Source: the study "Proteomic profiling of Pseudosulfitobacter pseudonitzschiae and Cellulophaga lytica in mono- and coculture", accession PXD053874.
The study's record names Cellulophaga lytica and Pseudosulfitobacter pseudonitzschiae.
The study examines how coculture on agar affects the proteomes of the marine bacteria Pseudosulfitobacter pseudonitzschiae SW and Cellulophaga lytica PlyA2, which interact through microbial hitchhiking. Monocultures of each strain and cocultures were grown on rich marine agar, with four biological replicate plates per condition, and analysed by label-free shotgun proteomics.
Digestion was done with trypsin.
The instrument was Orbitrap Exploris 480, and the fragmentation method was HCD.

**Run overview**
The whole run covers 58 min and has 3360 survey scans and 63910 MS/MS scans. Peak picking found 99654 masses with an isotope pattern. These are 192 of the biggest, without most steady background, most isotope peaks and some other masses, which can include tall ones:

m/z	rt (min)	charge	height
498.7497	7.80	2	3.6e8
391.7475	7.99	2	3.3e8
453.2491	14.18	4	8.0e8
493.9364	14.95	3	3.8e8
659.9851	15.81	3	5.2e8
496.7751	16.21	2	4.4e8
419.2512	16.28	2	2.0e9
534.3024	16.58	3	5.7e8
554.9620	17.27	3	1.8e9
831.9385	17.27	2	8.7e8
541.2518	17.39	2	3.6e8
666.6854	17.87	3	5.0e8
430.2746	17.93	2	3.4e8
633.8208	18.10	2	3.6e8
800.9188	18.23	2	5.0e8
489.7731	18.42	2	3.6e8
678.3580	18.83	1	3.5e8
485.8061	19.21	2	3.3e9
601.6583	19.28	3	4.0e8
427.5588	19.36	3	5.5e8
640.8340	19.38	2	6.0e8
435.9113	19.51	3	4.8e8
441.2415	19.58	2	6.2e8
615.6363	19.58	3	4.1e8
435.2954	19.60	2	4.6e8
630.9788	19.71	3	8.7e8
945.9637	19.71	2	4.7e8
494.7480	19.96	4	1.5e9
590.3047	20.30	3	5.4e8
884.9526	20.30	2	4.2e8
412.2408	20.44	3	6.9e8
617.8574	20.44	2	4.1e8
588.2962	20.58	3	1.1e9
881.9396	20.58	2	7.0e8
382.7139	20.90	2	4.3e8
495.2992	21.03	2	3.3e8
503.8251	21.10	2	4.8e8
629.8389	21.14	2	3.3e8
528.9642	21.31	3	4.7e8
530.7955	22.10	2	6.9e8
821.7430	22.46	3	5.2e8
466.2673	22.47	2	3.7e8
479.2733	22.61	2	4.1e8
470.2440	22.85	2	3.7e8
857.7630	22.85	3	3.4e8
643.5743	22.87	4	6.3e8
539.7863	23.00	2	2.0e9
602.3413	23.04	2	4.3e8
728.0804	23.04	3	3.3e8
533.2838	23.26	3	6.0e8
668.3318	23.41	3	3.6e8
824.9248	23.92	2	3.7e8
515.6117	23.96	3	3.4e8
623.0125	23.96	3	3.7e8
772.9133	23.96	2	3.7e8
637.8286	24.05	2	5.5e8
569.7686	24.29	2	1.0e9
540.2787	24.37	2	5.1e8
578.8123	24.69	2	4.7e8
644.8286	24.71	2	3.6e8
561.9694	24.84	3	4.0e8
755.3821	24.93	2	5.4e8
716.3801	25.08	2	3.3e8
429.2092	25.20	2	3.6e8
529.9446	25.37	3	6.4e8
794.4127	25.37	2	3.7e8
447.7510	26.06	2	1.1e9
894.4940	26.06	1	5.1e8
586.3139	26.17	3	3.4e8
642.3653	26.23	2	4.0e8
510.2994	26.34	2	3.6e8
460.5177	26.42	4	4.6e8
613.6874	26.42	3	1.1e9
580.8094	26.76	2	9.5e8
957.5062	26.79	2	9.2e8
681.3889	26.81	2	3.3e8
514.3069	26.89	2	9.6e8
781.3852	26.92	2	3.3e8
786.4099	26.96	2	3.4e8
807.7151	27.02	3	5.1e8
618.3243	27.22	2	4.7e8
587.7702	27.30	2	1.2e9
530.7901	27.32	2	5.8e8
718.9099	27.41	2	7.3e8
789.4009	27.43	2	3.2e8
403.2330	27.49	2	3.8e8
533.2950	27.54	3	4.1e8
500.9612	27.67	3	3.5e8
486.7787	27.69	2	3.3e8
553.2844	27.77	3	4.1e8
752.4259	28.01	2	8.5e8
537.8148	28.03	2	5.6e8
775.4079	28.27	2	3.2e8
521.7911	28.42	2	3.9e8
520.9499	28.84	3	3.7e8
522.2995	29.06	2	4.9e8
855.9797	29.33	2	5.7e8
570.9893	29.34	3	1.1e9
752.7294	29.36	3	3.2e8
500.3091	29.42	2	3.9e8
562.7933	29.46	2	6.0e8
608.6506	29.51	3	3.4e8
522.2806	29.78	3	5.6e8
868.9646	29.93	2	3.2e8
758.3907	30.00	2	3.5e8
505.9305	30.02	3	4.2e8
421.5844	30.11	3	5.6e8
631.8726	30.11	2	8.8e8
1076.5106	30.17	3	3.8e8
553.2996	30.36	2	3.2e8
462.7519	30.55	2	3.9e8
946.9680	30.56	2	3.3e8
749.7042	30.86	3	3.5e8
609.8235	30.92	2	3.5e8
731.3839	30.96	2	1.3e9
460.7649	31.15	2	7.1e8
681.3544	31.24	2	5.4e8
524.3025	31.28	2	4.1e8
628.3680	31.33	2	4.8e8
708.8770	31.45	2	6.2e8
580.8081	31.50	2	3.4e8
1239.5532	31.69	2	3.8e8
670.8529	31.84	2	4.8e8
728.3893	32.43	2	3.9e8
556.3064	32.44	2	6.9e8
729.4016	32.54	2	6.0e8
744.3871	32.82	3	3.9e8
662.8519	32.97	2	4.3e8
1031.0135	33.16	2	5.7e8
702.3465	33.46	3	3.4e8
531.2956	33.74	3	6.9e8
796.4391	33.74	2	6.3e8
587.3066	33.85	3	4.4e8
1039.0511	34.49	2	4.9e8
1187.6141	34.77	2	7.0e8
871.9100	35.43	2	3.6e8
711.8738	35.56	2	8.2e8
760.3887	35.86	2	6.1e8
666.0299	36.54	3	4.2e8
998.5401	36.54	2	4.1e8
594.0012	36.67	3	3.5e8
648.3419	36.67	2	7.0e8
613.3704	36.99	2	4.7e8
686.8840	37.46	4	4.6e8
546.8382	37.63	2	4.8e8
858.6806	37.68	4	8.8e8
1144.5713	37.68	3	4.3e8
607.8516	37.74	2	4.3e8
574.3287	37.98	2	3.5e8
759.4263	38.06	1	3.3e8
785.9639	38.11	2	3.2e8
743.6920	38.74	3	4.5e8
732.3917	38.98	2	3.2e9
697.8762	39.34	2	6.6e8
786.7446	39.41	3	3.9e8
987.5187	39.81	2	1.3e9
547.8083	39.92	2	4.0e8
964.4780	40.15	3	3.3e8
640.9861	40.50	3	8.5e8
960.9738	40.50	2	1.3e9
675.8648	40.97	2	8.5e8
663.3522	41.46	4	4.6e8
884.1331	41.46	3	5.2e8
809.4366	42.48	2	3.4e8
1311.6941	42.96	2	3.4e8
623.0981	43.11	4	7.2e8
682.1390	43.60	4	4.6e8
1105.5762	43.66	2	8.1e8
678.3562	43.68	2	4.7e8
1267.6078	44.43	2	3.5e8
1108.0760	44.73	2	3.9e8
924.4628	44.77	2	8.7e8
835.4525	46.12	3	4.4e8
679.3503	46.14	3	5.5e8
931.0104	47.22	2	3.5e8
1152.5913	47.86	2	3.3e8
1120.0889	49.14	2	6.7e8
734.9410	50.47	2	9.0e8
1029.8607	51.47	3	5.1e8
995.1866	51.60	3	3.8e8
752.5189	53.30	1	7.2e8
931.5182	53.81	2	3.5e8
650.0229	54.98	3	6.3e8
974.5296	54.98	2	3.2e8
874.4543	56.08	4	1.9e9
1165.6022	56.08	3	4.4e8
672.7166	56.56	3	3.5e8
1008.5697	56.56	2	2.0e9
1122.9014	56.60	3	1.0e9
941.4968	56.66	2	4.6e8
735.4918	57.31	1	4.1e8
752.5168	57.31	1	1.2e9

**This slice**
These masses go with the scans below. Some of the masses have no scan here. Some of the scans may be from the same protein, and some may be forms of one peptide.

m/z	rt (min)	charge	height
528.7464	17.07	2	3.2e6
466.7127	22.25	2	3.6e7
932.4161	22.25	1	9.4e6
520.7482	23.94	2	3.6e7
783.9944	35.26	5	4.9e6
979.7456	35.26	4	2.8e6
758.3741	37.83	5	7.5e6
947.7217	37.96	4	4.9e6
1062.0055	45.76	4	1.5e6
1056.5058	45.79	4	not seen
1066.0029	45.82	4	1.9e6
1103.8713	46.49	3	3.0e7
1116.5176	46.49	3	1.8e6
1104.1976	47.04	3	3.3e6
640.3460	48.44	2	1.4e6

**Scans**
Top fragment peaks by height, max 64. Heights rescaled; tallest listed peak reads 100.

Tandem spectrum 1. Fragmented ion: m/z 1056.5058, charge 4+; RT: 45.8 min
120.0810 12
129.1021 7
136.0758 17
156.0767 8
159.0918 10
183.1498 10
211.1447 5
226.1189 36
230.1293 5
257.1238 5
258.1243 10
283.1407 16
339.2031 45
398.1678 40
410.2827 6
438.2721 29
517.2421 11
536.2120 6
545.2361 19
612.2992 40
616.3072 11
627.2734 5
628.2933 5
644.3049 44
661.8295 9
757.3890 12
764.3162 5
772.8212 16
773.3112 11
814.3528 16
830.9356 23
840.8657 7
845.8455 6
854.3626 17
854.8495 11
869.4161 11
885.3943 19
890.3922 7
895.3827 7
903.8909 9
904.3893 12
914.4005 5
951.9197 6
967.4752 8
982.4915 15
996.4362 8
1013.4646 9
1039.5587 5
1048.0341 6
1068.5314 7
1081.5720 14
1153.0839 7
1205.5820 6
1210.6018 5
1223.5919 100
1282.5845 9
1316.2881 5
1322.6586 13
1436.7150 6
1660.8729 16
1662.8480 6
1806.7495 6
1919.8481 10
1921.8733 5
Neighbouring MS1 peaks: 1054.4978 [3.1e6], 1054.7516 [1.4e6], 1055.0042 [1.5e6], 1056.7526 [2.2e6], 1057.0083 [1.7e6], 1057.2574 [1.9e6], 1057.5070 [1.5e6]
Peptide: WAYDYSKTNENGDYVLPGQDFVPQIVPLQAGEEELTH (90%)
Fragment ions:
mz,ion
120.0810,imm F
136.0758,imm Y
156.0767,y1
159.0918,imm W
183.1498,internal-LP-CO
211.1447,internal-LP
226.1189,internal-PQ
230.1293,a2
257.1238,y2
258.1243,b2
283.1407,internal-PGQ
339.2031,internal-PQI
398.1678,internal-PGQD
438.2721,internal-VPQI
536.2120,b4
545.2361,internal-PGQDF
612.2992,y11(2+)
628.2933,y5
644.3049,internal-PGQDFV
661.8295,y12(2+)
764.3162,b13-NH3(2+)
772.8212,b13(2+)
814.3528,y7
830.9356,y15(2+)
845.8455,b14-NH3(2+)
854.3626,b14(2+)
885.3943,y8
895.3827,b15-NH3(2+)
903.8909,b15(2+)
904.3893,b15(2+) M+1
914.4005,b7
951.9197,b16-NH3(2+)
996.4362,y9-NH3
1013.4646,y9
1205.5820,y11-H2O
1223.5919,y11
1322.6586,y12
1660.8729,y15
1806.7495,b15
1919.8481,b16

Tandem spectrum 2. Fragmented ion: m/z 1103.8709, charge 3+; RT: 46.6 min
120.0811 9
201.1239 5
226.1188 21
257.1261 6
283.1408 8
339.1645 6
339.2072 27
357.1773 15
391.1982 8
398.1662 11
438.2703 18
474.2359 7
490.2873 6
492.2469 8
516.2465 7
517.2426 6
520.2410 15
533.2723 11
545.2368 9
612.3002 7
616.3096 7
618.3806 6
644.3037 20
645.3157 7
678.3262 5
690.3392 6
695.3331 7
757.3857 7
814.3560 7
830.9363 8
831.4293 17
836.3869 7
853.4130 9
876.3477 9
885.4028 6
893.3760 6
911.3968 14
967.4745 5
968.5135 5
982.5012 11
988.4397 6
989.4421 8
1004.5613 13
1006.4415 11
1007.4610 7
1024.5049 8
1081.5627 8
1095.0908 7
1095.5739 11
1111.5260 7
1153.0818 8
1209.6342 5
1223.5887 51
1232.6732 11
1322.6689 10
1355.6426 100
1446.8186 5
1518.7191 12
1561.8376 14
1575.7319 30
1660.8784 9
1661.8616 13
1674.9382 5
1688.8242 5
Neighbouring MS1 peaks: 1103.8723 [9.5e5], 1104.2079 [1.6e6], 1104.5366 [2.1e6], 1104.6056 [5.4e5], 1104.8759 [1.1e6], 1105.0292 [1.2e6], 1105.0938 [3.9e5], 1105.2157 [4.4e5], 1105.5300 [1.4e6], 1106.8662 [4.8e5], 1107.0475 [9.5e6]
Against scan 1, this peptide measures about 913.40 Da lighter. The peaks in common include scan 1's y2, y7, y8, y11, y11(2+), y12, y15 and y15(2+). Moved by the same mass: that scan's b16 to 1006.4415 (b9 here).
Peptide: TNENGDYVLPGQDFVPQIVPLQAGEEELTH (90%)
Fragment ions:
mz,ion
120.0811,imm F
257.1261,y2
612.3002,y11(2+)
814.3560,y7
830.9363,y15(2+)
876.3477,b8-NH3
885.4028,y8
893.3760,b8
988.4397,b9-H2O
989.4421,b9-NH3
1006.4415,b9
1223.5887,y11
1322.6689,y12
1660.8784,y15
Probably co-isolated: EINYLGYPFSISENFQMR/2 at m/z 1104.54, with b3 357.1773, b4 520.2410, y5 695.3331, b7 853.4130, y9 1111.5260, y11 1355.6426, y12 1518.7191, y13 1575.7319, y14 1688.8242

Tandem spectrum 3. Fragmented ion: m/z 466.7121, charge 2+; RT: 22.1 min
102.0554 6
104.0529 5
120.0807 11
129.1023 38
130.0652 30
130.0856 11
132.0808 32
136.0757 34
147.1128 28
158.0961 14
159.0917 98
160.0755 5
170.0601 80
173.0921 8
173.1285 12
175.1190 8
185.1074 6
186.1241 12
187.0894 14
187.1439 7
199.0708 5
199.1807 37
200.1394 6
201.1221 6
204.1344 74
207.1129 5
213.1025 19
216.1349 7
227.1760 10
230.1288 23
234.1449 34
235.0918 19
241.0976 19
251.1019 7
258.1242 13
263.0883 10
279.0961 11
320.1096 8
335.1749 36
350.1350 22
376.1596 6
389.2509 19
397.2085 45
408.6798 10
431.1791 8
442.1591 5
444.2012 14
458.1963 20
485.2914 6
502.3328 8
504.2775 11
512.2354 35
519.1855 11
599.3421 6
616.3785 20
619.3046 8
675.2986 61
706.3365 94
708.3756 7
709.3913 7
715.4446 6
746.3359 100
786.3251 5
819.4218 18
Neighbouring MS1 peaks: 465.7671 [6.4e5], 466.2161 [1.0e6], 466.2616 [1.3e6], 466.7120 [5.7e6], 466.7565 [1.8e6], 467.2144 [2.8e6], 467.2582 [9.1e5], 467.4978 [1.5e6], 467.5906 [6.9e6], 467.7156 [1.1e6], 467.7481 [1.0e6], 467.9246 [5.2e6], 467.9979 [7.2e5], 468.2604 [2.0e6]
Peptide: WAYDYSK (99%)
Fragment ions:
mz,ion
129.1023,y1-H2O
130.0856,y1-NH3
136.0757,imm Y
147.1128,y1
159.0917,imm W
216.1349,y2-H2O
230.1288,a2
234.1449,y2
258.1242,b2
350.1350,internal-AYD
397.2085,y3
442.1591,internal-YDY
458.1963,p-NH3(2+)
512.2354,y4
675.2986,y5
746.3359,y6
Probably co-isolated: LLSDDLTR/2 at m/z 466.76, with y1 175.1190, b2 227.1760, y3 389.2509, y4 504.2775, y5 619.3046, y6 706.3365, y7 819.4218

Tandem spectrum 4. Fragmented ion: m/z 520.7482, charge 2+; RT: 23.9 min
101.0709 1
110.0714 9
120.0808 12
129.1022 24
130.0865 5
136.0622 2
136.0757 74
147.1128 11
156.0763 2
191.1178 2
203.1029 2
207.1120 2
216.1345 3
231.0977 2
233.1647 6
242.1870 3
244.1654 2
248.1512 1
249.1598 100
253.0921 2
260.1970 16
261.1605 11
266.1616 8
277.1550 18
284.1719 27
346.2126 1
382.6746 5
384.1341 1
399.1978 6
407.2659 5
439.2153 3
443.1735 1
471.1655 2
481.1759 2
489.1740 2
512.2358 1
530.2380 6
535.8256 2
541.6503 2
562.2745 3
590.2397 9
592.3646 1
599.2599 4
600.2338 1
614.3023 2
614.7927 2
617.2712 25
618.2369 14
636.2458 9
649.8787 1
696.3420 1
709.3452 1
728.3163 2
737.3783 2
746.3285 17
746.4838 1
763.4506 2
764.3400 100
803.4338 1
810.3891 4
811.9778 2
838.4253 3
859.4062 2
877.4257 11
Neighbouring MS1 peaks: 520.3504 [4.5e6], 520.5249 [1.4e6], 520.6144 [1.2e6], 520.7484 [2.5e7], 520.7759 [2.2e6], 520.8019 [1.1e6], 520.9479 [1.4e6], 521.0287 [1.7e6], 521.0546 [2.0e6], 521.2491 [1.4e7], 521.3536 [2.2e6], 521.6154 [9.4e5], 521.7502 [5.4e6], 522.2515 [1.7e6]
Peptide: YIFSMDHK (99%)
Fragment ions:
mz,ion
110.0714,imm H
120.0808,imm F
129.1022,y1-H2O
130.0865,y1-NH3
136.0757,imm Y
147.1128,y1
233.1647,internal-IF-CO
249.1598,a2
253.0921,internal-DH
261.1605,internal-IF
266.1616,y2-H2O
277.1550,b2
284.1719,y2
382.6746,y6(2+)
384.1341,internal-MDH
399.1978,y3
439.2153,y7(2+)
471.1655,internal-SMDH
481.1759,internal-FSMD
512.2358,p-NH3(2+)
530.2380,y4
599.2599,y5-H2O
617.2712,y5
746.3285,y6-H2O
764.3400,y6
859.4062,y7-H2O
877.4257,y7

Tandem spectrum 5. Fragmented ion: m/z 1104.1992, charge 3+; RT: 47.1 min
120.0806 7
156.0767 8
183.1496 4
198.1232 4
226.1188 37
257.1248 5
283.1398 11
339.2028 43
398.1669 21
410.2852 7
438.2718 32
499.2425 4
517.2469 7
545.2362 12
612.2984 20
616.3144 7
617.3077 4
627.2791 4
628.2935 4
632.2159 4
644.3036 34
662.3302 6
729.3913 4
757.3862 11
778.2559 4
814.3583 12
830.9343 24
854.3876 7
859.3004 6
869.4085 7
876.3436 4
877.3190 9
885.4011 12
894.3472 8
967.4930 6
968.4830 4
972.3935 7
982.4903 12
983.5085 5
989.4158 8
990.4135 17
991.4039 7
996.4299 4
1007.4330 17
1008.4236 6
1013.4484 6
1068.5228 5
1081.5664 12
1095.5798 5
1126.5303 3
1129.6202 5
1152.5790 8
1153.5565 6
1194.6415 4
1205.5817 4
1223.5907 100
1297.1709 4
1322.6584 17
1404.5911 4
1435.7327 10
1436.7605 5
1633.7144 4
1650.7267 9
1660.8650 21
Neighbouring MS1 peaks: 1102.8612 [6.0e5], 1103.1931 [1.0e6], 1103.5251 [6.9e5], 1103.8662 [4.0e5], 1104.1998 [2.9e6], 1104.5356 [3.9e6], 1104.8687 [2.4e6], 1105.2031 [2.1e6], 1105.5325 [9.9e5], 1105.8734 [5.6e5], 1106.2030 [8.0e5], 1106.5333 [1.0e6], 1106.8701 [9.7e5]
Compared with scan 2, the neutral mass is about 0.98 Da heavier. Recurring here: that scan's y2, y7, y8, y11, y11(2+), y12, y15 and y15(2+). Shifted by that mass: that scan's b8 to 894.3472, b9 to 1007.4330.
Peptide: TNEN[Deamidated]GDYVLPGQDFVPQIVPLQAGEEELTH (75%); or TN[Deamidated]ENGDYVLPGQDFVPQIVPLQAGEEELTH (15%)
Positional isomers that this scan does not fully resolve.
Fragment ions for the leading candidate:
mz,ion
120.0806,imm F
156.0767,y1
198.1232,internal-PQ-CO
226.1188,internal-PQ
257.1248,y2
283.1398,internal-PGQ
339.2028,internal-PQI
398.1669,internal-PGQD
438.2718,internal-VPQI
545.2362,internal-PGQDF
612.2984,y11(2+)
628.2935,y5
632.2159,b6
644.3036,internal-PGQDFV
778.2559,b7-NH3
814.3583,y7
830.9343,y15(2+)
876.3436,b8-H2O
877.3190,b8-NH3
885.4011,y8
894.3472,b8
989.4158,b9-H2O
990.4135,b9-NH3
996.4299,y9-NH3
1007.4330,b9
1013.4484,y9
1126.5303,y10
1152.5790,y21(2+)
1205.5817,y11-H2O
1223.5907,y11
1322.6584,y12
1404.5911,b13
1435.7327,y13
1633.7144,b15-NH3
1650.7267,b15
1660.8650,y15

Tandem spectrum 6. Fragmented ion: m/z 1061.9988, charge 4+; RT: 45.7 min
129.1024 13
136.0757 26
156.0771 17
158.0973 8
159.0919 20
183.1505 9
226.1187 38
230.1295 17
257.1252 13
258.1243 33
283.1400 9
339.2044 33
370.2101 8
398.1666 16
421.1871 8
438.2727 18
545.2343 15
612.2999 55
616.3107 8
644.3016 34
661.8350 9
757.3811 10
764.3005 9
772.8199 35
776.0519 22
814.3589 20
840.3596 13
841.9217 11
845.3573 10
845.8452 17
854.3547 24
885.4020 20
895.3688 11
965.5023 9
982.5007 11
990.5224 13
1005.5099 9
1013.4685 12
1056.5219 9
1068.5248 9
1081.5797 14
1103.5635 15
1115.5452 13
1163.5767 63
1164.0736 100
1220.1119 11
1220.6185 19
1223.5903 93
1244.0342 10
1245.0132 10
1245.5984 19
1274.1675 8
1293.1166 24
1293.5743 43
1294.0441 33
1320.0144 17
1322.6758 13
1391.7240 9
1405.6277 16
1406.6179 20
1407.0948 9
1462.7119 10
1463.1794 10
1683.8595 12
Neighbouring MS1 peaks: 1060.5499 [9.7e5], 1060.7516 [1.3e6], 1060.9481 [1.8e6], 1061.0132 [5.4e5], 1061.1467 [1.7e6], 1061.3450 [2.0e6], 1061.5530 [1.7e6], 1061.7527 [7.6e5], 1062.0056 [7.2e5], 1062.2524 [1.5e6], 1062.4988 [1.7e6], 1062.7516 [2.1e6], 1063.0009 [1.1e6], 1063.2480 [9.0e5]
Peptide: WAYDYSKTNENGDYVLPGQDFVPQIVPLQAGEEELTH + a sodium ion in place of a proton (+21.982 Da) (site open) (40%)
Fragment ions:
mz,ion
136.0757,imm Y
156.0771,y1
159.0919,imm W
226.1187,internal-PQ
230.1295,a2
257.1252,y2
258.1243,b2
283.1400,internal-PGQ
339.2044,internal-PQI
370.2101,y3
421.1871,b3
438.2727,internal-VPQI
612.2999,y11(2+)
661.8350,y12(2+)
764.3005,b13-NH3(2+)
772.8199,b13(2+)
814.3589,y7
845.3573,b14-H2O(2+)
845.8452,b14-NH3(2+)
854.3547,b14(2+)
885.4020,y8
895.3688,b15-NH3(2+)
1013.4685,y9
1163.5767,y21(2+)
1164.0736,y21(2+) M+1
1220.1119,y22(2+)
1220.6185,y22(2+) M+1
1223.5903,y11
1322.6758,y12
1405.6277,b24(2+)

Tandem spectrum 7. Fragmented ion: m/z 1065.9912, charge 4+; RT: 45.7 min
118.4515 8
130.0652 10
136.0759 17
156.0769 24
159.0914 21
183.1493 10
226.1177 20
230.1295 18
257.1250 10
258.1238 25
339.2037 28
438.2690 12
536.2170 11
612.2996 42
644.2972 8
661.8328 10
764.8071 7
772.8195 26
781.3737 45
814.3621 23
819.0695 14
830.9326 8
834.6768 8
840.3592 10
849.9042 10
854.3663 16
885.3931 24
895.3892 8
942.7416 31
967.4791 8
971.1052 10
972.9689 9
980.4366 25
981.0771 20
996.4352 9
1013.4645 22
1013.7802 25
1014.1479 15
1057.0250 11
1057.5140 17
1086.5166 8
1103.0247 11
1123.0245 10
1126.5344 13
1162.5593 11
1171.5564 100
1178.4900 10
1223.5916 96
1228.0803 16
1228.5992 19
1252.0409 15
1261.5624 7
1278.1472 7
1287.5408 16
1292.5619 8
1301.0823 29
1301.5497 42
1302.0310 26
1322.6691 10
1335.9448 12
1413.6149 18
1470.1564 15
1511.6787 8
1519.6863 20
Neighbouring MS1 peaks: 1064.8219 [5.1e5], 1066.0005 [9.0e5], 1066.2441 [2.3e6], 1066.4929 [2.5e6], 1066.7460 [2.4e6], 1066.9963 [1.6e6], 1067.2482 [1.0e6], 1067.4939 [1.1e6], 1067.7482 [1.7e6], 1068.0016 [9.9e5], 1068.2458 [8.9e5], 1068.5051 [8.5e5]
Peptide: WAYDYSKTNENGDYVLPGQDFVPQIVPLQAGEEELTH plus a calcium ion in place of two protons (+37.947 Da), site not determined (40%)
Fragment ions:
mz,ion
136.0759,imm Y
156.0769,y1
159.0914,imm W
226.1177,internal-PQ
230.1295,a2
257.1250,y2
258.1238,b2
339.2037,internal-PQI
438.2690,internal-VPQI
536.2170,b4
612.2996,y11(2+)
661.8328,y12(2+)
772.8195,b13(2+)
814.3621,y7
830.9326,y15(2+)
854.3663,b14(2+)
885.3931,y8
996.4352,y9-NH3
1013.4645,y9
1123.0245,y20(2+)
1126.5344,y10
1162.5593,y21-H2O(2+)
1171.5564,y21(2+)
1223.5916,y11
1228.0803,y22(2+)
1322.6691,y12
1413.6149,b24(2+)
1470.1564,b25(2+)
1519.6863,b26(2+)

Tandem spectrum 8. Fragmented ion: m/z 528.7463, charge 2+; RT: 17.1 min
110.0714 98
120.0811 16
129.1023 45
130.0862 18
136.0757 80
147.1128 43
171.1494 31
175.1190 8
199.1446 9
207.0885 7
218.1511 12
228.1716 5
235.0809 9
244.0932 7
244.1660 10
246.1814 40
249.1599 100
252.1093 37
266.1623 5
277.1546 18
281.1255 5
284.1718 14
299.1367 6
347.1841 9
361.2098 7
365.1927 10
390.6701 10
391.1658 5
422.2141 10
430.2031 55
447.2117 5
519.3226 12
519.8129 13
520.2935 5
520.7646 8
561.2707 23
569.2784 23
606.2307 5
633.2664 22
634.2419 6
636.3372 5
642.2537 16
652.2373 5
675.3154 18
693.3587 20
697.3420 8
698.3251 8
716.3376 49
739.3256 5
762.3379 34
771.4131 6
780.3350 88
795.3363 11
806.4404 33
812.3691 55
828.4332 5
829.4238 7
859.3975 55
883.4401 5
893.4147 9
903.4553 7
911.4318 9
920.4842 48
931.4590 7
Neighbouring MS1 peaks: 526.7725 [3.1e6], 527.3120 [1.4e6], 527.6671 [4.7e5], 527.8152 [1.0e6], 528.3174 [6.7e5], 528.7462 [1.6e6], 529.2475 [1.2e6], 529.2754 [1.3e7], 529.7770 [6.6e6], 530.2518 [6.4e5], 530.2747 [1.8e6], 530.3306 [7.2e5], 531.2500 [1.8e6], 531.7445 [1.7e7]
Compared with scan 4, this peptide measures about 16.00 Da heavier. Shared peaks include that scan's b2, y1 and y2. Shifted by that mass, divided by the ion's charge: scan 4's y5 to 633.2664, y6 to 780.3350, y6(2+) to 390.6701, y7 to 893.4147, y7(2+) to 447.2117.
Peptide: YIFSM[Oxidation]DHK (99%)
Fragment ions:
mz,ion
110.0714,imm H
120.0811,imm F
129.1023,y1-H2O
130.0862,y1-NH3
136.0757,imm Y
147.1128,y1
249.1599,a2
266.1623,y2-H2O
277.1546,b2
284.1718,y2
390.6701,y6(2+)
447.2117,y7(2+)
633.2664,y5
716.3376,y6-CH4SO
780.3350,y6
829.4238,y7-CH4SO
893.4147,y7

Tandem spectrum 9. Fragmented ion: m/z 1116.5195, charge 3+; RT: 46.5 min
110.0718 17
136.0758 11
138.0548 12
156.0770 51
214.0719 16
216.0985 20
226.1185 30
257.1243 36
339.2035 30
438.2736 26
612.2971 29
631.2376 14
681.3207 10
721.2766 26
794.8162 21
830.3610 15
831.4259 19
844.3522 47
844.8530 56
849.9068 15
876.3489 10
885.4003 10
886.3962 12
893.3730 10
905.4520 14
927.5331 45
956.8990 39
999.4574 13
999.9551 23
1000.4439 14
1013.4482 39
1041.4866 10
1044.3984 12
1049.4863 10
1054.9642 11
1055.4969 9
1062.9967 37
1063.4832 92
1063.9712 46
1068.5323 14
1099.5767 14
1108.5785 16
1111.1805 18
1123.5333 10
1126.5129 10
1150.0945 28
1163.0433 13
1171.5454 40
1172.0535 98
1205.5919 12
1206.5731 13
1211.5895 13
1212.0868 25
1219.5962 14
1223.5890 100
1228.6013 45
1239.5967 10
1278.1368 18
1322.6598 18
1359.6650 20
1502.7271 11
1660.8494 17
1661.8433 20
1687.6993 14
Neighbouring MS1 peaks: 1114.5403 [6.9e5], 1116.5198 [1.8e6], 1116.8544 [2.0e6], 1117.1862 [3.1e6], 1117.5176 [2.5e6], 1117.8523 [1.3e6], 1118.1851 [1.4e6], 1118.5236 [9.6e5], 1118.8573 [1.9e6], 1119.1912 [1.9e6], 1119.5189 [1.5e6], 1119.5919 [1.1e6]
Peptide: TNENGDYVLPGQDFVPQIVPLQAGEEELTH with a calcium ion in place of two protons (+37.947 Da) (unlocalised) (40%)
Fragment ions:
mz,ion
110.0718,imm H
136.0758,imm Y
156.0770,y1
216.0985,b2
257.1243,y2
339.2035,internal-PQI
438.2736,internal-VPQI
612.2971,y11(2+)
631.2376,b6
876.3489,b8-NH3
885.4003,y8
893.3730,b8
1013.4482,y9
1163.0433,y21-NH3(2+)
1171.5454,y21(2+)
1172.0535,y21(2+) M+1
1205.5919,y11-H2O
1206.5731,y11-NH3
1219.5962,y22-NH3(2+)
1223.5890,y11
1322.6598,y12
1660.8494,y15
1661.8433,y15 M+1
1687.6993,b15

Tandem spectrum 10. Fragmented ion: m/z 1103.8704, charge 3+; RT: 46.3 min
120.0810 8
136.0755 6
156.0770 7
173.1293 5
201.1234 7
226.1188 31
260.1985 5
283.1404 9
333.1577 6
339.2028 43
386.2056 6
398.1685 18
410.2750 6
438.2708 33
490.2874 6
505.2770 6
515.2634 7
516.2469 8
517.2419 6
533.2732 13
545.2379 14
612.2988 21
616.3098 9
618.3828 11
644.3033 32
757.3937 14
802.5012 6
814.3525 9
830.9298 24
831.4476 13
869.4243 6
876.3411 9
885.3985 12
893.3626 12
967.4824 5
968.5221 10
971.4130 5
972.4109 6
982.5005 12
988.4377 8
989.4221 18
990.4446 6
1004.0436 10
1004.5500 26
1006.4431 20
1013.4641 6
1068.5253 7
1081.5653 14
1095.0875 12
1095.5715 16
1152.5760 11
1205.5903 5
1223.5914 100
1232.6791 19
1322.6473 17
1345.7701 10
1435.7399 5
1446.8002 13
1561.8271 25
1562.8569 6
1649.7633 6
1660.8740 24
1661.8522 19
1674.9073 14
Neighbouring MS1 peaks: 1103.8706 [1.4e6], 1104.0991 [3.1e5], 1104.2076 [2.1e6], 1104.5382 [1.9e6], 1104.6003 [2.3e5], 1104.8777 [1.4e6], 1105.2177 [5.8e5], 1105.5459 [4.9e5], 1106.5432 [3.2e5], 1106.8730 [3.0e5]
Same precursor as scan 2 and at about the same time. Shared peaks include that scan's b9, y7, y8, y11, y11(2+), y12, y15 and y15(2+).
Peptide: TNENGDYVLPGQDFVPQIVPLQAGEEELTH (90%)
Fragment ions:
mz,ion
120.0810,imm F
136.0755,imm Y
156.0770,y1
283.1404,internal-PGQ
339.2028,internal-PQI
398.1685,internal-PGQD
438.2708,internal-VPQI
545.2379,internal-PGQDF
612.2988,y11(2+)
644.3033,internal-PGQDFV
814.3525,y7
830.9298,y15(2+)
876.3411,b8-NH3
885.3985,y8
893.3626,b8
988.4377,b9-H2O
989.4221,b9-NH3
1006.4431,b9
1013.4641,y9
1152.5760,y21(2+)
1205.5903,y11-H2O
1223.5914,y11
1322.6473,y12
1435.7399,y13
1649.7633,b15
1660.8740,y15
Probably co-isolated: SIANFIDTLEVSDAIKTELK/2 at m/z 1104.10, with b2 201.1234, y2 260.1985, b4 386.2056, y4 490.2874, b5 533.2732, y5 618.3828, y7 802.5012, y11 1232.6791, y13 1446.8002, y14 1561.8271, y15 1674.9073

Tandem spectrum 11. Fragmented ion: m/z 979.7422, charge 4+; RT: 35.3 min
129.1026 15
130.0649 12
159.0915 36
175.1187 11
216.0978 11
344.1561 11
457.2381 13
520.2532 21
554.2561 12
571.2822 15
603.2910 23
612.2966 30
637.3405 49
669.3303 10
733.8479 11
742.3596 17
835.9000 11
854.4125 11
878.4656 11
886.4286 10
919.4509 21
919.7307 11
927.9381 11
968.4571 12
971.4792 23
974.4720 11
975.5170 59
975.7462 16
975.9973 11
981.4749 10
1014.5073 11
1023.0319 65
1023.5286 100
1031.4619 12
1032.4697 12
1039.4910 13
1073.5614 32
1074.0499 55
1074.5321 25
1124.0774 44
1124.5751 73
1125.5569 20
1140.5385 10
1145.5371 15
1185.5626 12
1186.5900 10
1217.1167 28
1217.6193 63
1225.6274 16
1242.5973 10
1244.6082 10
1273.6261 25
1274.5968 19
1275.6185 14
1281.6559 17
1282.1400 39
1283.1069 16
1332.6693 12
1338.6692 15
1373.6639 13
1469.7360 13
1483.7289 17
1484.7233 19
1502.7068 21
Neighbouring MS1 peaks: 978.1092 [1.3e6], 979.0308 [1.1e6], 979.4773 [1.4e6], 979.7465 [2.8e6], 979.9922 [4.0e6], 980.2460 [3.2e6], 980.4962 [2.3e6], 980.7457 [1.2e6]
Peptide: KAEQNPWNATTLEWTTPVEHIHGNWPGAIPEVHR (90%)
Fragment ions:
mz,ion
159.0915,imm W
175.1187,y1
457.2381,b4
520.2532,b9(2+)
554.2561,b5-NH3
571.2822,b5
612.2966,b11-H2O(2+)
637.3405,y5
669.3303,b12-NH3(2+)
733.8479,b13-NH3(2+)
742.3596,b13(2+)
854.4125,b7
927.9381,b16-NH3(2+)
968.4571,b8
1014.5073,y18-NH3(2+)
1023.0319,y18(2+)
1023.5286,y18(2+) M+1
1039.4910,b9
1073.5614,y19(2+)
1124.0774,y20(2+)
1124.5751,y20(2+) M+1
1140.5385,b10
1217.1167,y21(2+)
1217.6193,y21(2+) M+1
1281.6559,y22(2+)
1332.6693,y12
1469.7360,y13
1483.7289,b13
1484.7233,b13 M+1

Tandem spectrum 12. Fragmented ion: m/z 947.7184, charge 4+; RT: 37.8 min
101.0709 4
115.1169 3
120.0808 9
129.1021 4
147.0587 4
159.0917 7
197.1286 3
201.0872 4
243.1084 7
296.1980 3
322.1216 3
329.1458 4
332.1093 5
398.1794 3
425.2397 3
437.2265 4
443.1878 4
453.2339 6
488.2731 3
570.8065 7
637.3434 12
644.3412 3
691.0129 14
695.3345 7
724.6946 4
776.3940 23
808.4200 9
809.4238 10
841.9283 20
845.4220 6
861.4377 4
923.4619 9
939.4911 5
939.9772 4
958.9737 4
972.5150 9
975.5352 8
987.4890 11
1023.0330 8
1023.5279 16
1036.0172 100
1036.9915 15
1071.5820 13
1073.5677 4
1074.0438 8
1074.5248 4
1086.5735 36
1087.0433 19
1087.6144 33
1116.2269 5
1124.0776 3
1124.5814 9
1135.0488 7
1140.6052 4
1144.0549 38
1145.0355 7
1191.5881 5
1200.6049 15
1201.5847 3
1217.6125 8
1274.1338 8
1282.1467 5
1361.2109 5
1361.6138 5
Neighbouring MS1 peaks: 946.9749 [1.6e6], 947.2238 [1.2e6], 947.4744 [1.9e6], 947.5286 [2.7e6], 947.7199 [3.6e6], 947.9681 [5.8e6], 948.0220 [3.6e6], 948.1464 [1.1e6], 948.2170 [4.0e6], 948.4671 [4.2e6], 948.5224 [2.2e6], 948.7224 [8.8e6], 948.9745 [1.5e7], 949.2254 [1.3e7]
Against scan 11, this peptide measures about 128.10 Da lighter. The peaks in common include that scan's y5, y18(2+) and y20(2+). Moved by the same mass: that scan's b4 to 329.1458 (b3 here), b5 to 443.1878 (b4 here).
Peptide: AEQNPWNATTLEWTTPVEHIHGNWPGAIPEVHR (90%)
Fragment ions:
mz,ion
101.0709,imm Q
159.0917,imm W
201.0872,b2
329.1458,b3
443.1878,b4
488.2731,y9(2+)
637.3434,y5
975.5352,y9
1023.0330,y18(2+)
1023.5279,y18(2+) M+1
1124.0776,y20(2+)
1124.5814,y20(2+) M+1

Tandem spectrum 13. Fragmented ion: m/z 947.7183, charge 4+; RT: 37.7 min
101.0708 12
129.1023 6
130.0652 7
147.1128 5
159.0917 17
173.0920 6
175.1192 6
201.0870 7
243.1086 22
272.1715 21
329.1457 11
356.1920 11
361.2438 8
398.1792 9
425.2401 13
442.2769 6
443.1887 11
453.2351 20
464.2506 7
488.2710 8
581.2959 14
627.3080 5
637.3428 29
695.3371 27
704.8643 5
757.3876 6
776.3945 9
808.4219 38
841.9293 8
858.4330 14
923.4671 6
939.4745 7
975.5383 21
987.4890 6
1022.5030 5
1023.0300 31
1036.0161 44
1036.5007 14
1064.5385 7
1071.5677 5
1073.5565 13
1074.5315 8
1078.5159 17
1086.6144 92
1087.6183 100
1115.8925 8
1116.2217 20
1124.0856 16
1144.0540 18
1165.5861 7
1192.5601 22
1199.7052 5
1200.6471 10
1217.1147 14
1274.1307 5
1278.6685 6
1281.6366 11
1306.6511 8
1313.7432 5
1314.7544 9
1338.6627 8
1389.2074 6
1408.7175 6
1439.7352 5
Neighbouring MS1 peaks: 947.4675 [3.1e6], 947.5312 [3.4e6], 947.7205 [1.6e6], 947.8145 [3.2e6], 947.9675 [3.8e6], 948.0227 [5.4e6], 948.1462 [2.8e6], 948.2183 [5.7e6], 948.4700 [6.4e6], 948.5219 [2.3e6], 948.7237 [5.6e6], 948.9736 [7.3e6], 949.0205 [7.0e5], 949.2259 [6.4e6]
Same precursor as scan 12 and at about the same time. Recurring here: that scan's b2, b3, b4, y5, y9, y9(2+), y18(2+) and y20(2+).
Peptide: AEQNPWNATTLEWTTPVEHIHGNWPGAIPEVHR (90%)
Fragment ions:
mz,ion
101.0708,imm Q
159.0917,imm W
173.0920,a2
175.1192,y1
201.0870,b2
329.1457,b3
443.1887,b4
488.2710,y9(2+)
637.3428,y5
975.5383,y9
1023.0300,y18(2+)
1064.5385,y19-H2O(2+)
1073.5565,y19(2+)
1115.8925,y29(3+)
1116.2217,y29(3+) M+1
1124.0856,y20(2+)
1217.1147,y21(2+)
1281.6366,y22(2+)
Probably co-isolated: KYATPIFDGATLEQINGYTDEAGIPR/3 at m/z 947.48, with y2 272.1715, y4 442.2769, b4 464.2506, y7 757.3876, y8 858.4330, y10 1078.5159, b11 1165.5861, y11 1192.5601, b12 1278.6685

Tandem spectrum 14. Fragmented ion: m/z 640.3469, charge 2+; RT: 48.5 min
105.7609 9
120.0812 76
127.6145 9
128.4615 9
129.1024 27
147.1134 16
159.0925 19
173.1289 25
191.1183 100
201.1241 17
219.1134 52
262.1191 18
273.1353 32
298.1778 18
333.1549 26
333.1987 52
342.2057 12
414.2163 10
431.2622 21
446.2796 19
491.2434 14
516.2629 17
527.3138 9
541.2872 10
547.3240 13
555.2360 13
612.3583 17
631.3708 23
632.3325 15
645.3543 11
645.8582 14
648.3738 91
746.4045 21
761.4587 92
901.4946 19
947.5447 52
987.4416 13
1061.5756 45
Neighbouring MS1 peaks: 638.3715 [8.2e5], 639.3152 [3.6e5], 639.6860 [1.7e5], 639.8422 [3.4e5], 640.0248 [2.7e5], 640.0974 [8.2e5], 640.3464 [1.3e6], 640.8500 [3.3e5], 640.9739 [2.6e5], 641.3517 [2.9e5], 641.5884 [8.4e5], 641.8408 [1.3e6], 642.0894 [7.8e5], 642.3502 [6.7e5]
Peptide: AFNWITTIWK (99%)
Fragment ions:
mz,ion
120.0812,imm F
129.1024,y1-H2O
147.1134,y1
159.0925,imm W
191.1183,a2
219.1134,b2
262.1191,internal-FN
333.1549,b3
333.1987,y2
414.2163,internal-NWI
446.2796,y3
547.3240,y4
648.3738,y5
761.4587,y6
947.5447,y7
1061.5756,y8

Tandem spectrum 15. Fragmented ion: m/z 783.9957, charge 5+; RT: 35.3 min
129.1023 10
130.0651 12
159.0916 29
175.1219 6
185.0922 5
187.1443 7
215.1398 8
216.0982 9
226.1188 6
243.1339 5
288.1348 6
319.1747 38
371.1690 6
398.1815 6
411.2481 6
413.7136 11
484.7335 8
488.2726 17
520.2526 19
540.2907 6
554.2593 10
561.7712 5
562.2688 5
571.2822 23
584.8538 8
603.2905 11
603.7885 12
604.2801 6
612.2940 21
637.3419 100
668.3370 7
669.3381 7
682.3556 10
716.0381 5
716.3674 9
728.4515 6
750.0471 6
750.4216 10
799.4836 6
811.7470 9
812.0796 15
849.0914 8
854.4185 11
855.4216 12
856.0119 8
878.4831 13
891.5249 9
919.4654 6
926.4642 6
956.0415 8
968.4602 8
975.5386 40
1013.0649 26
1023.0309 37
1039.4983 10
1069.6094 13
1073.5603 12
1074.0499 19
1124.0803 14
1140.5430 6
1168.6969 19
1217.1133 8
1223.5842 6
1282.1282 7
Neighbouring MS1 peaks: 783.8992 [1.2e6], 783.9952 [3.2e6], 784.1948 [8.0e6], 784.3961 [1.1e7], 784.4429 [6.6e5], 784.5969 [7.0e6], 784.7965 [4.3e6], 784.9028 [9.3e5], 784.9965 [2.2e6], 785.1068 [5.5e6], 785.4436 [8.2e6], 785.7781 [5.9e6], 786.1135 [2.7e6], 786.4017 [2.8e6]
The same neutral mass as scan 11, at another charge and at about the same time. Shared peaks include scan 11's b9(2+), b10, y1, y5, y18(2+), y19(2+), y20(2+) and y21(2+).
Peptide: KAEQNPWNATTLEWTTPVEHIHGNWPGAIPEVHR (99%)
Fragment ions:
mz,ion
159.0916,imm W
175.1219,y1
187.1443,internal-TL-CO
215.1398,internal-TL
226.1188,internal-PGA
243.1339,internal-LE
288.1348,internal-WT
319.1747,y5(2+)
398.1815,internal-NPW
411.2481,y3
484.7335,b8(2+)
488.2726,y9(2+)
520.2526,b9(2+)
540.2907,y4
554.2593,b5-NH3
561.7712,b10-H2O(2+)
562.2688,b10-NH3(2+)
571.2822,b5
612.2940,b11-H2O(2+)
637.3419,y5
668.3370,b6
682.3556,y18(3+)
716.0381,y19(3+)
716.3674,y19(3+) M+1
750.4216,y6
811.7470,y21(3+)
812.0796,y21(3+) M+1
854.4185,b7
855.4216,b7 M+1
878.4831,y8
968.4602,b8
975.5386,y9
1023.0309,y18(2+)
1039.4983,b9
1073.5603,y19(2+)
1124.0803,y20(2+)
1140.5430,b10
1217.1133,y21(2+)
1223.5842,b11-H2O

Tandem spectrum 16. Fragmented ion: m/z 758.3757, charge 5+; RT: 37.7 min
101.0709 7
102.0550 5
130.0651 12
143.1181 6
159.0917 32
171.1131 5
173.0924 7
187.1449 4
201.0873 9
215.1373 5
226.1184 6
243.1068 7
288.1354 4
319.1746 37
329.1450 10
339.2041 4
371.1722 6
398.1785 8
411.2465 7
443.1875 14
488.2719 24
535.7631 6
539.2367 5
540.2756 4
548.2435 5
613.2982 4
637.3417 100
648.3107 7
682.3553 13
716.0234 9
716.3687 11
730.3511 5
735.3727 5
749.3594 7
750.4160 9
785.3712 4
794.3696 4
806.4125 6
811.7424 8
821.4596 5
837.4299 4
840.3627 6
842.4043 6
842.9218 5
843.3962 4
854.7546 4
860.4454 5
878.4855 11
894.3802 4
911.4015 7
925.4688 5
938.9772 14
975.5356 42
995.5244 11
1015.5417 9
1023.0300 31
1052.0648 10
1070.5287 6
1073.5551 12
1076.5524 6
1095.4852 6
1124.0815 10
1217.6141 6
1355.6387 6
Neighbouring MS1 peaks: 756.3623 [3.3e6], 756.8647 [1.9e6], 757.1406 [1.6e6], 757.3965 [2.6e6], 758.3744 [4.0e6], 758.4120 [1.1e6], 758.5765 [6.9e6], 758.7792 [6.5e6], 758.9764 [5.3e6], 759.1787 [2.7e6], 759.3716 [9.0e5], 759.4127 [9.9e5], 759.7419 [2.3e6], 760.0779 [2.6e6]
The same neutral mass as scan 13, at another charge and at about the same time. The peaks in common include scan 13's b3, b4, y5, y9, y9(2+), y18(2+), y19(2+) and y20(2+).
Peptide: AEQNPWNATTLEWTTPVEHIHGNWPGAIPEVHR (99%)
Fragment ions:
mz,ion
101.0709,imm Q
102.0550,imm E
159.0917,imm W
173.0924,a2
187.1449,internal-TL-CO
201.0873,b2
215.1373,internal-TL
226.1184,internal-PGA
243.1068,internal-QN
288.1354,internal-WT
319.1746,y5(2+)
329.1450,b3
339.2041,internal-PGAI
411.2465,y3
443.1875,b4
488.2719,y9(2+)
637.3417,y5
682.3553,y18(3+)
735.3727,y13(2+)
811.7424,y21(3+)
821.4596,y7
840.3627,b7
854.7546,y22(3+)
860.4454,y15(2+)
878.4855,y8
894.3802,b8-NH3
911.4015,b8
975.5356,y9
1023.0300,y18(2+)
1073.5551,y19(2+)
1095.4852,b10-H2O
1124.0815,y20(2+)
1355.6387,b12

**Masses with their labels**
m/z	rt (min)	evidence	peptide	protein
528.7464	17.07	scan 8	YIFSM[Oxidation]DHK	Cytochrome c oxidase subunit I (F0RCI9)
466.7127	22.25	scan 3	WAYDYSK	Cytochrome c oxidase subunit I (F0RCI9)
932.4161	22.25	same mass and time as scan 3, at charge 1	WAYDYSK	Cytochrome c oxidase subunit I (F0RCI9)
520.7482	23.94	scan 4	YIFSMDHK	Cytochrome c oxidase subunit I (F0RCI9)
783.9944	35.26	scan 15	KAEQNPWNATTLEWTTPVEHIHGNWPGAIPEVHR	Cytochrome c oxidase subunit I (F0RCI9)
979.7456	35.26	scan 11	KAEQNPWNATTLEWTTPVEHIHGNWPGAIPEVHR	Cytochrome c oxidase subunit I (F0RCI9)
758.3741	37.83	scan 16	AEQNPWNATTLEWTTPVEHIHGNWPGAIPEVHR	Cytochrome c oxidase subunit I (F0RCI9)
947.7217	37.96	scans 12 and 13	AEQNPWNATTLEWTTPVEHIHGNWPGAIPEVHR	Cytochrome c oxidase subunit I (F0RCI9)
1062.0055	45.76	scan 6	WAYDYSKTNENGDYVLPGQDFVPQIVPLQAGEEELTH with a sodium ion in place of a proton (+21.982 Da); the site is not settled (only a guess)	Cytochrome c oxidase subunit I (F0RCI9), if the peptide is right
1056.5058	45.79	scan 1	WAYDYSKTNENGDYVLPGQDFVPQIVPLQAGEEELTH	Cytochrome c oxidase subunit I (F0RCI9)
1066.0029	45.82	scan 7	WAYDYSKTNENGDYVLPGQDFVPQIVPLQAGEEELTH and a calcium ion in place of two protons (+37.947 Da), position not fixed by the fragments (only a guess)	Cytochrome c oxidase subunit I (F0RCI9), if the peptide is right
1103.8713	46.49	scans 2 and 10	TNENGDYVLPGQDFVPQIVPLQAGEEELTH	Cytochrome c oxidase subunit I (F0RCI9)
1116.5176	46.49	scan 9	TNENGDYVLPGQDFVPQIVPLQAGEEELTH + a calcium ion in place of two protons (+37.947 Da) (site open) (only a guess)	Cytochrome c oxidase subunit I (F0RCI9), if the peptide is right
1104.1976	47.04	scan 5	TNEN[Deamidated]GDYVLPGQDFVPQIVPLQAGEEELTH (site uncertain)	Cytochrome c oxidase subunit I (F0RCI9)
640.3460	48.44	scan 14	AFNWITTIWK	Cytochrome c oxidase subunit I (F0RCI9)

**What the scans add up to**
- Scans 1, 2, 3, 4, 5, 8, 10, 11, 12, 13, 14, 15 and 16: 7 peptides of Cytochrome c oxidase subunit I (Celly_1863, F0RCI9). These scans cover residues 23-30, 365-374 and 531-601 of its 601 residues. Scans 6, 7 and 9 may belong here too.